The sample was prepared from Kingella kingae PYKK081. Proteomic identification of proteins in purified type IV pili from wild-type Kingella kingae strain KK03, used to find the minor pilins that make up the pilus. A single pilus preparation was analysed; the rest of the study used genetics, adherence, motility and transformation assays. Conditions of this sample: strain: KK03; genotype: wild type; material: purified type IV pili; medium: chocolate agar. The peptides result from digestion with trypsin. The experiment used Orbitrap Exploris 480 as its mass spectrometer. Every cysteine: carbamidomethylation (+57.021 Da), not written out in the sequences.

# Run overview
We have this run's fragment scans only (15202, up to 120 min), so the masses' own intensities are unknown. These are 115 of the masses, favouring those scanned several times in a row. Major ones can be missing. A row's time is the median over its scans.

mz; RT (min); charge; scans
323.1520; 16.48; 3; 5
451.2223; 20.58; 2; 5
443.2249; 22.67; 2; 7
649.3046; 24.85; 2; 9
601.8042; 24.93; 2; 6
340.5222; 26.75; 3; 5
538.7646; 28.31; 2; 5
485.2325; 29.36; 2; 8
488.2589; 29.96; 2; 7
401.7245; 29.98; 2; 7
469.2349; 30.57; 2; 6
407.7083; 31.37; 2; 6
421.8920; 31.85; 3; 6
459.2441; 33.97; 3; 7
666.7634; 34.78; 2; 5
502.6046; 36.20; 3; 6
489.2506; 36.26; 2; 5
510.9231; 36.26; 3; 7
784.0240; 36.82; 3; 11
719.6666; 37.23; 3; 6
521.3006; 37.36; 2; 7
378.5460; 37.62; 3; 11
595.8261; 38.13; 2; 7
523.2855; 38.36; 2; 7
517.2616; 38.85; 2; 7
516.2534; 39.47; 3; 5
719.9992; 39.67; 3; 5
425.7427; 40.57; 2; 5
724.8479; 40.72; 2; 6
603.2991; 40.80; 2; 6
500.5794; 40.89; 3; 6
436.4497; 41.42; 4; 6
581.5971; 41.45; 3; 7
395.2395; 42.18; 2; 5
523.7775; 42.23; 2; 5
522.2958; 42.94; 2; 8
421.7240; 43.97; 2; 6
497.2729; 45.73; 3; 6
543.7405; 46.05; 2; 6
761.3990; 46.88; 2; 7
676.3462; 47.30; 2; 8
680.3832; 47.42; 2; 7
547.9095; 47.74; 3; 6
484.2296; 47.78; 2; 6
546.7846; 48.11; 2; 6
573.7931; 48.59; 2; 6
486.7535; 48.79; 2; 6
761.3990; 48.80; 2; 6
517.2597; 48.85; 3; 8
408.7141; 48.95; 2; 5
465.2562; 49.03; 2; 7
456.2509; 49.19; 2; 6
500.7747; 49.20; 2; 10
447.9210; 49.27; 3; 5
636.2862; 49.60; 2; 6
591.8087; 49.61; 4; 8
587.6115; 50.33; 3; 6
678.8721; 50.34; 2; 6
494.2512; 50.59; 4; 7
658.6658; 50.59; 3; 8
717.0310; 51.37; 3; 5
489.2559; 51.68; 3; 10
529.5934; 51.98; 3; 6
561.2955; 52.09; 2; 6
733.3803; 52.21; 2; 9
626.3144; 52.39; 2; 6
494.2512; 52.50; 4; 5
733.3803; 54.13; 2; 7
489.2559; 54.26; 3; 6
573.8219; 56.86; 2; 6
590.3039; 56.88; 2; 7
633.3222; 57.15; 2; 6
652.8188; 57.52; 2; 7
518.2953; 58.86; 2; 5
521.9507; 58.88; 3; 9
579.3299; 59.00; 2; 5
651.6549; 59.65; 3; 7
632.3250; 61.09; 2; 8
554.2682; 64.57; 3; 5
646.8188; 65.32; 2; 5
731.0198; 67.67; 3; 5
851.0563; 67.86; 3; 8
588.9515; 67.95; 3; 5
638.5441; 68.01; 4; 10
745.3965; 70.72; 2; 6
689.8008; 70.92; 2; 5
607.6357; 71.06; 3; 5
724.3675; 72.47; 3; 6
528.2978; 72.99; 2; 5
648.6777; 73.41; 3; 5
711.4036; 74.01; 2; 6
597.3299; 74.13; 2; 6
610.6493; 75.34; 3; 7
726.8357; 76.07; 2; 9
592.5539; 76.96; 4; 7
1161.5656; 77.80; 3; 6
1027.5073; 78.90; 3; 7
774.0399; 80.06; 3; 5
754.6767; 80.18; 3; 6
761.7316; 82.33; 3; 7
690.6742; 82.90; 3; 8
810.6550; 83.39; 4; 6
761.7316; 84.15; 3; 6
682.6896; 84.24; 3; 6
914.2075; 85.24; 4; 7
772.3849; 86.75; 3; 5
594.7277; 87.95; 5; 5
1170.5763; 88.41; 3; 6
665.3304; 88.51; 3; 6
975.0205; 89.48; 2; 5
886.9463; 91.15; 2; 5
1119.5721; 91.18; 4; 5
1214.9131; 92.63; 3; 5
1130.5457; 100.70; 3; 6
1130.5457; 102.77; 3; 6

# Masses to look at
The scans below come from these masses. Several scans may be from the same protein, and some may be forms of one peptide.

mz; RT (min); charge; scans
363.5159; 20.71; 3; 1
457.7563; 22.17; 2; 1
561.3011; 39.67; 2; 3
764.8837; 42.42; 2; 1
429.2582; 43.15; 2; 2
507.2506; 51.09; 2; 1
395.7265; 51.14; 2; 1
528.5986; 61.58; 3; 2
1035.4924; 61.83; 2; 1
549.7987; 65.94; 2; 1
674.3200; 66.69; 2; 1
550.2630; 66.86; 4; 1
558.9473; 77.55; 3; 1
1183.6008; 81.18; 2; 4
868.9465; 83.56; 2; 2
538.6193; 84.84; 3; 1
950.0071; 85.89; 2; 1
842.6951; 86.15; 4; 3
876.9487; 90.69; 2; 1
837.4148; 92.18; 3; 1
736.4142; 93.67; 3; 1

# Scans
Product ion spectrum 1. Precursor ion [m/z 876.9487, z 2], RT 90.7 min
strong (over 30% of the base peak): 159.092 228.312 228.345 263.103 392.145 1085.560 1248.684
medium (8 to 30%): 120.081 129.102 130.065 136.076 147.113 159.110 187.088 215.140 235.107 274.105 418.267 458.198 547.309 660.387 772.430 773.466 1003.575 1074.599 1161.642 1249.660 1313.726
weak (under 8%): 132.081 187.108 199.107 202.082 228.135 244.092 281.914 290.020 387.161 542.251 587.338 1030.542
Proposed peptide: FDELSSATELLETGIK, probability 99%
Labelled peaks: 120.081 = imm. F; 129.102 = y1-H2O; 147.113 = y1; 235.107 = a2; 263.103 = b2; 392.145 = b3; 418.267 = y4; 547.309 = y5; 660.387 = y6; 773.466 = y7; 1003.575 = y9; 1074.599 = y10; 1161.642 = y11; 1248.684 = y12

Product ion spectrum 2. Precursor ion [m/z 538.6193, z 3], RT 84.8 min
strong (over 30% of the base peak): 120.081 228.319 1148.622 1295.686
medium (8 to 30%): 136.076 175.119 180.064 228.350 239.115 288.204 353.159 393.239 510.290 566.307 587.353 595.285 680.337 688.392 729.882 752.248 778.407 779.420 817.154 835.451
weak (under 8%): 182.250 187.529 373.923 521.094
Proposed peptide: GRDVLFFVDNIYR, probability 65%; other, probability 35%
Labelled peaks: 120.081 = imm. F; 136.076 = imm. Y; 175.119 = y1; 680.337 = y5; 779.420 = y6; 835.451 = b7
Probable second peptide in the scan: THNLEPYFESFINNLRR [z=4] - 239.115 = b2; 353.159 = b3; 595.285 = b5; 1148.622 = y9; 1295.686 = y10

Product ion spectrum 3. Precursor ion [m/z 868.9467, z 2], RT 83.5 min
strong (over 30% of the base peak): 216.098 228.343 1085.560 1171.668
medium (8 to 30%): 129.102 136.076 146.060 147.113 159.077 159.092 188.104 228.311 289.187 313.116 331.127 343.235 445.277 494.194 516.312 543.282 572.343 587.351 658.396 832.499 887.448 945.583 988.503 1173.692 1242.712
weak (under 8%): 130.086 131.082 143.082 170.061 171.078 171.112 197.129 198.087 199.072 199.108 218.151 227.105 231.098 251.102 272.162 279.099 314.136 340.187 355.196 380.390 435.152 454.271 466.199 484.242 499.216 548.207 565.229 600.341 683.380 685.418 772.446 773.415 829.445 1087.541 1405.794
Proposed peptide: NTDYAPEIFLTQPVK as its M+1 isotope, probability 99%
Labelled peaks: 129.102 = y1-H2O; 130.086 = y1-NH3; 136.076 = imm. Y; 147.113 = y1; 188.104 = a2; 197.129 = int. PV; 198.087 = b2-H2O; 199.072 = b2-NH3; 199.108 = int. PE-CO; 216.098 = b2; 227.105 = int. PE; 251.102 = int. DY-CO; 279.099 = int. DY; 313.116 = b3-H2O; 331.127 = b3; 340.187 = int. PEI; 343.235 = y3; 454.271 = y4-NH3; 466.199 = a4; 494.194 = b4; 548.207 = b5-NH3; 565.229 = b5; 572.343 = y5; 600.341 = int. PEIFL; 685.418 = y6; 832.499 = y7; 945.583 = y8; 1171.668 = y10; 1242.712 = y11; 1405.794 = y12

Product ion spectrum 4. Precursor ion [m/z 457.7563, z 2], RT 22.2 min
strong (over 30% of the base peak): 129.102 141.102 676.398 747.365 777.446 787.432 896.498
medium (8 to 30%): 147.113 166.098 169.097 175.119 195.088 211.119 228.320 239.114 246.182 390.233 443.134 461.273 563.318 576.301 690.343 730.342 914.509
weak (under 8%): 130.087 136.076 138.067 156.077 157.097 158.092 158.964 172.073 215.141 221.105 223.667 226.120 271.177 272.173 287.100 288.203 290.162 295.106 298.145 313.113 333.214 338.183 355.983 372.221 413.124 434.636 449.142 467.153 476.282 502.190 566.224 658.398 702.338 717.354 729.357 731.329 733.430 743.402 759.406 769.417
Proposed peptide: HTLSSTIR, probability 99%
Labelled peaks: 158.092 = y1-NH3; 175.119 = y1; 211.119 = a2; 221.105 = b2-H2O; 239.114 = b2; 271.177 = y2-NH3; 288.203 = y2; 372.221 = y3-NH3; 476.282 = y4; 563.318 = y5; 676.398 = y6; 777.446 = y7; 914.509 = p

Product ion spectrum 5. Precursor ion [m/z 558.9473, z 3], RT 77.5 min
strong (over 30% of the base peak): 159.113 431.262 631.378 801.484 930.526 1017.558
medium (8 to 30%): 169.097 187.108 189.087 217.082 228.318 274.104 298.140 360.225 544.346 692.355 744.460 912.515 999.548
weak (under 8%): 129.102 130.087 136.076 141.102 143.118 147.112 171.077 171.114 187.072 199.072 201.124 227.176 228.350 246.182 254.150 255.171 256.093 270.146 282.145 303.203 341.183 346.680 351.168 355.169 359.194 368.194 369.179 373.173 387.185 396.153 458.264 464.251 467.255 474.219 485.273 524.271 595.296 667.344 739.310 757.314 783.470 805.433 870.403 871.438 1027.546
Proposed peptide: EHEPTYILPAWYR, probability 90%
Labelled peaks: 136.076 = imm. Y; 346.680 = y5^2+; 396.153 = b3; 524.271 = y3; 595.296 = y4; 692.355 = y5; 739.310 = b6-H2O; 757.314 = b6; 805.433 = y6; 870.403 = b7
Probable second peptide in the scan: VSEGLSLAGGVK [z=2] - 147.112 = y1; 187.108 = b2; 246.182 = y2; 303.203 = y3; 360.225 = y4; 373.173 = b4; 431.262 = y5; 544.346 = y6; 631.378 = y7; 744.460 = y8; 801.484 = y9; 930.526 = y10; 1017.558 = y11

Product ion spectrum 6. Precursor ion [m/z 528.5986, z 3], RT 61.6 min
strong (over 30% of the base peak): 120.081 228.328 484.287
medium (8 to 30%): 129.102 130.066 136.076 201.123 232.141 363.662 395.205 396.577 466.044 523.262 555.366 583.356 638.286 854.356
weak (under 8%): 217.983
Proposed peptide: VRVEVFDTDQYGR, probability 99%
Labelled peaks: 120.081 = b2-NH3^2+; 136.076 = imm. Y; 232.141 = y2; 395.205 = y3; 484.287 = b4; 523.262 = y4; 583.356 = b5; 638.286 = y5; 854.356 = y7

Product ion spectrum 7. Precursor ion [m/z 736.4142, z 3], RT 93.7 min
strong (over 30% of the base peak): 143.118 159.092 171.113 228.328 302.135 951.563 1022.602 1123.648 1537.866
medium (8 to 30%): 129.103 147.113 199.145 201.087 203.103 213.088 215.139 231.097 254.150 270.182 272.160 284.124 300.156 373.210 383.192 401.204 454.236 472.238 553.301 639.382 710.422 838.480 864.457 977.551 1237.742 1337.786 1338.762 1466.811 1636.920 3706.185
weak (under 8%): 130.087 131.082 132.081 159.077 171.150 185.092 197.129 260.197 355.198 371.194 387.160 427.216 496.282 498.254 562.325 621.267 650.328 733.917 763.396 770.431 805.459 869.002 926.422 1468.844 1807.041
Proposed peptide: GLTEAVVAETITALQAHELIK, probability 99%
Labelled peaks: 129.103 = y1-H2O; 130.087 = y1-NH3; 143.118 = a2; 147.113 = y1; 171.113 = b2; 171.150 = int. VV-CO; 197.129 = int. LT-H2O; 199.145 = int. VV; 201.087 = int. EA; 203.103 = int. TE-CO; 213.088 = int. TE-H2O; 215.139 = int. LT; 231.097 = int. TE; 254.150 = b3-H2O; 260.197 = y2; 270.182 = int. AVV; 272.160 = b3; 284.124 = int. TEA-H2O; 300.156 = int. EAV; 302.135 = int. TEA; 373.210 = a4; 383.192 = b4-H2O; 401.204 = b4; 454.236 = b5-H2O; 472.238 = b5; 553.301 = b6-H2O; 562.325 = y10^2+; 639.382 = y5; 710.422 = y6; 733.917 = y13^2+; 838.480 = y7; 951.563 = y8; 1022.602 = y9; 1123.648 = y10; 1337.786 = y12; 1466.811 = y13; 1537.866 = y14; 1636.920 = y15; 1807.041 = y17

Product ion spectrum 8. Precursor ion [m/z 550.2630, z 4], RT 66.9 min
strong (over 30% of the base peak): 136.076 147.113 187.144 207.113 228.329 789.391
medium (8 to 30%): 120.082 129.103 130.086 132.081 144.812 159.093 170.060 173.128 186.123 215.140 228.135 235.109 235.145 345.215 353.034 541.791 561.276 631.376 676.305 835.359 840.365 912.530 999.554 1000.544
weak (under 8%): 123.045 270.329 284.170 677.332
Proposed peptide: AYVQGFHGYGESLIDYNHK, probability 90%
Labelled peaks: 120.082 = imm. F; 129.103 = y1-H2O; 130.086 = y1-NH3; 136.076 = imm. Y; 147.113 = y1; 207.113 = a2; 228.135 = int. VQ; 235.109 = b2; 284.170 = y2; 561.276 = y4; 676.305 = y5; 789.391 = y6

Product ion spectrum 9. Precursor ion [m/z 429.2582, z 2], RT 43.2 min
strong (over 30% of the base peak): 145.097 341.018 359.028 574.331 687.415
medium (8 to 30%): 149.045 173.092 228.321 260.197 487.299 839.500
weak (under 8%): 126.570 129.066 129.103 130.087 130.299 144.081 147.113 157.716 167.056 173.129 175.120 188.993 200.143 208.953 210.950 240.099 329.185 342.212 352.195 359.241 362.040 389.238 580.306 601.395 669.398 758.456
Proposed peptide: QQIVELK, probability 90%
Labelled peaks: 129.103 = y1-H2O; 130.087 = y1-NH3; 147.113 = y1; 240.099 = b2-NH3; 260.197 = y2; 342.212 = a3; 352.195 = b3-H2O; 389.238 = y3; 580.306 = b5-H2O; 601.395 = y5

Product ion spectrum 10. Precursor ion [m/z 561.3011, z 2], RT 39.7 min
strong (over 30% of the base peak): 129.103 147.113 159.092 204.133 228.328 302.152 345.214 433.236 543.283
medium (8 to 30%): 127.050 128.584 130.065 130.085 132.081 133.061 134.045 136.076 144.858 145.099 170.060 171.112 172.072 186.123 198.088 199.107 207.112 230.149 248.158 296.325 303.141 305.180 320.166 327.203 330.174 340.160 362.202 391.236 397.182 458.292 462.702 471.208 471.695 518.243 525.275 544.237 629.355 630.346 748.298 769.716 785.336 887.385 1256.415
Proposed peptide: no reliable match

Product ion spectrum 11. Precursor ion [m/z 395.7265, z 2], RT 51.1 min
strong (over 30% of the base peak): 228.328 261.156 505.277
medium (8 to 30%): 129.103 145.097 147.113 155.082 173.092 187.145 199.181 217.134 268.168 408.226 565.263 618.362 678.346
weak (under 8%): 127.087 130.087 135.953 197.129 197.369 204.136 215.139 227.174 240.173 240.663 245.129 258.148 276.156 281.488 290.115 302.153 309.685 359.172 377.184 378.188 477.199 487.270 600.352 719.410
Proposed peptide: ATLPFGGK, probability 99%
Labelled peaks: 129.103 = y1-H2O; 130.087 = y1-NH3; 145.097 = a2; 147.113 = y1; 155.082 = b2-H2O; 173.092 = b2; 187.145 = int. TL-CO; 197.129 = int. TL-H2O; 204.136 = y2; 215.139 = int. TL; 217.134 = int. PF-CO; 245.129 = int. PF; 261.156 = y3; 268.168 = b3-H2O; 302.153 = int. PFG; 309.685 = y6^2+; 359.172 = int. PFGG; 408.226 = y4; 505.277 = y5; 618.362 = y6; 719.410 = y7

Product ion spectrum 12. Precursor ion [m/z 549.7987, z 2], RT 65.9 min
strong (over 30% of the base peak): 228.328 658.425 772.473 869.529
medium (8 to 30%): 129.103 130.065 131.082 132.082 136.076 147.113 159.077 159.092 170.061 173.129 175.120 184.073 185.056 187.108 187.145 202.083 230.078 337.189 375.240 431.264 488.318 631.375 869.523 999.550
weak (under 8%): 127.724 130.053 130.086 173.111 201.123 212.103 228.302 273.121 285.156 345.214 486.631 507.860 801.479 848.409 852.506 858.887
Proposed peptide: NDPNGILSLR, probability 99%
Labelled peaks: 175.120 = y1; 202.083 = a2; 230.078 = b2; 285.156 = int. NGI; 375.240 = y3; 488.318 = y4; 658.425 = y6; 772.473 = y7; 852.506 = y8-NH3; 869.523 = y8

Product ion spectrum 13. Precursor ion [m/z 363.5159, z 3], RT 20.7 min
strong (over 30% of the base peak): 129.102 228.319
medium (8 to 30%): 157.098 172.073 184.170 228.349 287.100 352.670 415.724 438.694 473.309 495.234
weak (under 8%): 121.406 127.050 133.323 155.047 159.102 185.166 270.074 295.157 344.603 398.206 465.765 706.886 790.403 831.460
Proposed peptide: VLGDDREER, probability 99%
Labelled peaks: 185.166 = a2; 295.157 = y4^2+; 352.670 = y5^2+; 438.694 = y7^2+; 495.234 = y8^2+

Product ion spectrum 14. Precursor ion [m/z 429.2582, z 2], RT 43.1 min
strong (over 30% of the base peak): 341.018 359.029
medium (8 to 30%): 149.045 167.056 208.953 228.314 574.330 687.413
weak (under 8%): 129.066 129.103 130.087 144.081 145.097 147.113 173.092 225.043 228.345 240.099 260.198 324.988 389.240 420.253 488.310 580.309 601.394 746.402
Same precursor as scan 9 and at about the same time. Shared peaks include scan 9's y1, y2, y3 and y5.
Proposed peptide: QQIVELK, probability 90%
Labelled peaks: 129.103 = y1-H2O; 130.087 = y1-NH3; 147.113 = y1; 240.099 = b2-NH3; 260.198 = y2; 389.240 = y3; 420.253 = p-H2O^2+; 488.310 = y4; 580.309 = b5-H2O; 601.394 = y5

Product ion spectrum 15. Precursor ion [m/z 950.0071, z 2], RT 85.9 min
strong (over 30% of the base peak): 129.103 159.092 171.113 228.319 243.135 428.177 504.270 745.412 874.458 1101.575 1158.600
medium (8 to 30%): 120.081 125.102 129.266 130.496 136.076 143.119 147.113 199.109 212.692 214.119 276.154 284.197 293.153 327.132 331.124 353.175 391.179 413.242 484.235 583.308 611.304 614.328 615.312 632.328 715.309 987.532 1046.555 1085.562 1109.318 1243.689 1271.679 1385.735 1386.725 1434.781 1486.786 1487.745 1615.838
Proposed peptide: AVIETNLGNIELQLDEK, probability 99%
Labelled peaks: 129.103 = y1-H2O; 143.119 = a2; 147.113 = y1; 171.113 = b2; 243.135 = int. IE; 276.154 = y2; 284.197 = b3; 391.179 = y3; 413.242 = b4; 504.270 = y4; 611.304 = b6-NH3; 632.328 = y5; 745.412 = y6; 874.458 = y7; 987.532 = y8; 1101.575 = y9; 1158.600 = y10; 1271.679 = y11; 1385.735 = y12; 1486.786 = y13; 1615.838 = y14

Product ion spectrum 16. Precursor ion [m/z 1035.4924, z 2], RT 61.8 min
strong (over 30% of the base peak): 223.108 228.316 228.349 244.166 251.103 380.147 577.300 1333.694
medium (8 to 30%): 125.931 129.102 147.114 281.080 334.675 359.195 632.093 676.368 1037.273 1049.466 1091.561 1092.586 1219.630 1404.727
Proposed peptide: SYEASQANQSTQVVFADPK, probability 99%
Labelled peaks: 129.102 = y1-H2O; 147.114 = y1; 223.108 = a2; 244.166 = y2; 251.103 = b2; 359.195 = y3; 380.147 = b3; 577.300 = y5; 676.368 = y6; 1091.561 = y10; 1219.630 = y11; 1333.694 = y12; 1404.727 = y13

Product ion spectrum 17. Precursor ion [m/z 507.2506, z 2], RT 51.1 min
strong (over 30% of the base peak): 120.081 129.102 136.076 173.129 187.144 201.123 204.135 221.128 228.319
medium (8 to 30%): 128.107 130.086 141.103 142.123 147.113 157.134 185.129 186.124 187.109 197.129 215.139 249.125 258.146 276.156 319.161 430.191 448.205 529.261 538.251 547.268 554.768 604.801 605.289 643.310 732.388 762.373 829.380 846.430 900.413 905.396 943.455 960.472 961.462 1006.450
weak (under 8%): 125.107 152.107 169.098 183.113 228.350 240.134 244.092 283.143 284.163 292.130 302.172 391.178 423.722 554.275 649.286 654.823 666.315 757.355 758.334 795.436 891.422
Proposed peptide: LAYQFDEK, probability 99%
Labelled peaks: 120.081 = imm. F; 129.102 = y1-H2O; 130.086 = y1-NH3; 136.076 = imm. Y; 147.113 = y1; 157.134 = a2; 185.129 = b2; 258.146 = y2-H2O; 276.156 = y2; 391.178 = y3; 538.251 = y4; 649.286 = y5-NH3; 666.315 = y5; 829.380 = y6; 900.413 = y7

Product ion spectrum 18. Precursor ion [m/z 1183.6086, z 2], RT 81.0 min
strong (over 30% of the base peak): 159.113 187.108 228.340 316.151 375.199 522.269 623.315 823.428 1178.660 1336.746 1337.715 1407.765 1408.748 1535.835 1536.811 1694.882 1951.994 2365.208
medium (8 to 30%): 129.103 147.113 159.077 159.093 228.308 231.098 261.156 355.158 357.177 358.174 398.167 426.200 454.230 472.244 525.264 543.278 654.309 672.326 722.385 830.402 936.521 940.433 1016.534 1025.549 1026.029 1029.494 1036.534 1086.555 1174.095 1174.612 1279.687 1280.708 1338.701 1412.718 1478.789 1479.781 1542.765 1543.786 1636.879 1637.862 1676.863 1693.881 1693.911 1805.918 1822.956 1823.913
Proposed peptide: none found

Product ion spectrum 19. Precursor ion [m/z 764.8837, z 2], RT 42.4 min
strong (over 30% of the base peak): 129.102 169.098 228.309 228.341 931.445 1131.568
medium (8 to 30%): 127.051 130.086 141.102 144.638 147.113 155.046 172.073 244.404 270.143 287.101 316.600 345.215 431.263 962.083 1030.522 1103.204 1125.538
Proposed peptide: PATQTVANEADNGLK, probability 99%
Labelled peaks: 129.102 = y1-H2O; 130.086 = y1-NH3; 141.102 = a2; 147.113 = y1; 169.098 = b2; 270.143 = b3; 287.101 = int. DNG; 431.263 = y4; 931.445 = y9; 1030.522 = y10; 1131.568 = y11

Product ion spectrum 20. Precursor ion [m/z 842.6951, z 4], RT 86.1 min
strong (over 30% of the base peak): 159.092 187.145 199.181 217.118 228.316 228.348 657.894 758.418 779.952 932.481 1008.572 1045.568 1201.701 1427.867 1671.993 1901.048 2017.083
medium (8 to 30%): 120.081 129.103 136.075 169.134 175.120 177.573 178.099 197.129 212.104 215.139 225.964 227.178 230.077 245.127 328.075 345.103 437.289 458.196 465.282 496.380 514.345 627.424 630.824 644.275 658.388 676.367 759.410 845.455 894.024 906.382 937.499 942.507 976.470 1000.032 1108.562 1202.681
Proposed peptide: unassigned

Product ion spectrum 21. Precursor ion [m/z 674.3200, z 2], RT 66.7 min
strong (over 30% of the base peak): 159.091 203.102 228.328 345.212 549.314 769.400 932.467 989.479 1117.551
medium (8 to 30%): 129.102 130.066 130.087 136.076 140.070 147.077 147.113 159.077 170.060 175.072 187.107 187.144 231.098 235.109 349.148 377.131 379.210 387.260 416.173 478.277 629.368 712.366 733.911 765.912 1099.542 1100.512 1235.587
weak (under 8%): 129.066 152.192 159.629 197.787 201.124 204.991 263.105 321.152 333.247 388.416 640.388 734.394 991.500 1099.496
Proposed peptide: TEQGYGYAVFGR, probability 99%
Labelled peaks: 136.076 = imm. Y; 203.102 = a2; 231.098 = b2; 235.109 = int. YA; 349.148 = int. QGY; 379.210 = y3; 416.173 = b4; 478.277 = y4; 549.314 = y5; 712.366 = y6; 769.400 = y7; 932.467 = y8; 989.479 = y9; 1100.512 = y10-NH3; 1117.551 = y10

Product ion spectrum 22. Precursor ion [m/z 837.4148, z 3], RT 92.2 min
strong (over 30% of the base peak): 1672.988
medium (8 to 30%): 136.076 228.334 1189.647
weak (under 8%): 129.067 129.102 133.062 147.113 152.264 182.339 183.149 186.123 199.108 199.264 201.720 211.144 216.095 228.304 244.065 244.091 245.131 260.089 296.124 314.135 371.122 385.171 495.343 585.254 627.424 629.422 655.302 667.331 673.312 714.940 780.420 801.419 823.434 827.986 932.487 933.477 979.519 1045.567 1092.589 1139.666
Proposed peptide: QSGDLTAPTDAYTPLAQLYDLEK, probability 90%
Labelled peaks: 129.102 = y1-H2O; 136.076 = imm. Y; 147.113 = y1; 216.095 = b2; 260.089 = int. SGD; 296.124 = int. PTD-H2O; 314.135 = int. PTD; 371.122 = b4-NH3; 385.171 = int. APTD; 585.254 = b6-NH3; 655.302 = b7-H2O; 667.331 = y5; 673.312 = b7; 780.420 = y6; 979.519 = y8; 1092.589 = y9; 1189.647 = y10

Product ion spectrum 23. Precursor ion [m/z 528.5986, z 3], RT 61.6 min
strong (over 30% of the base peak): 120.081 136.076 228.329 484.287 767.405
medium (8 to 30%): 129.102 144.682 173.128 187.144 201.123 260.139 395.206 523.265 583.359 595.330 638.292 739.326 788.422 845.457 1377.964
The same precursor as scan 6 and at about the same time. The peaks in common include that scan's b4, b5, y3, y4 and y5.
Proposed peptide: VRVEVFDTDQYGR, probability 99%
Labelled peaks: 120.081 = b2-NH3^2+; 136.076 = imm. Y; 395.206 = y3; 484.287 = b4; 523.265 = y4; 583.359 = b5; 638.292 = y5; 845.457 = b7

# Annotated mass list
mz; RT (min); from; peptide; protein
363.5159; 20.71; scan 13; VLGDDREER; RNA-binding protein HI_1333 (A0AAX2J324)
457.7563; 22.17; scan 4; HTLSSTIR; Phospholipase A1 (A0AAX2J3H7)
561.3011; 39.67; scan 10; no label; -
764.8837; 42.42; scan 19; PATQTVANEADNGLK; Peptidyl-prolyl cis-trans isomerase (A0AAX2J6F5)
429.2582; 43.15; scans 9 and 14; QQIVELK; RNA-binding protein HI_1333 (A0AAX2J324)
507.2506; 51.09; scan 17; LAYQFDEK; Phospholipase A1 (A0AAX2J3H7)
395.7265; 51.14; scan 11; ATLPFGGK; Phospholipase A1 (A0AAX2J3H7)
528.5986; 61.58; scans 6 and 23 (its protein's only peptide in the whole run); VRVEVFDTDQYGR; nuc (rests on one peptide)
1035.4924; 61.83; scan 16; SYEASQANQSTQVVFADPK; Phospholipase A1 (A0AAX2J3H7)
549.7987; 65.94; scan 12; NDPNGILSLR; Phospholipase A1 (A0AAX2J3H7)
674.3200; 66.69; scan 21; TEQGYGYAVFGR; Peptidyl-prolyl cis-trans isomerase (A0AAX2J6F5)
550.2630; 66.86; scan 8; AYVQGFHGYGESLIDYNHK; Phospholipase A1 (A0AAX2J3H7)
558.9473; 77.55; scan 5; EHEPTYILPAWYR; Phospholipase A1 (A0AAX2J3H7)
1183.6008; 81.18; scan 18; no label; -
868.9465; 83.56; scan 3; NTDYAPEIFLTQPVK as its M+1 isotope; Phospholipase A1 (A0AAX2J3H7)
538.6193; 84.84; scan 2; GRDVLFFVDNIYR (uncertain); atpD, if the peptide is right
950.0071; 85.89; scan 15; AVIETNLGNIELQLDEK; Peptidyl-prolyl cis-trans isomerase (A0AAX2J6F5)
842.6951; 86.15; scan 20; no label; -
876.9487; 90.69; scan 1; FDELSSATELLETGIK; atpD
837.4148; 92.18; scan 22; QSGDLTAPTDAYTPLAQLYDLEK; Phospholipase A1 (A0AAX2J3H7)
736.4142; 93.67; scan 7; GLTEAVVAETITALQAHELIK; RNA-binding protein HI_1333 (A0AAX2J324)

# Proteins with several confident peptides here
- Scans 3, 4, 5, 8, 11, 12, 16, 17 and 22: 9 peptides of Phospholipase A1 (NCTC10529_01206, A0AAX2J3H7). These scans cover residues 63-127, 200-222, 292-307 and 331-349 of its 365 residues.
- Scans 7, 9, 13 and 14: 3 peptides of RNA-binding protein HI_1333 (NCTC10529_00990, A0AAX2J324). These scans cover residues 10-16, 32-52 and 55-63 of its 99 residues.
- Scans 15, 19 and 21: 3 peptides of Peptidyl-prolyl cis-trans isomerase (NCTC10529_01875, A0AAX2J6F5). These scans cover residues 25-41, 86-100 and 137-148 of its 187 residues.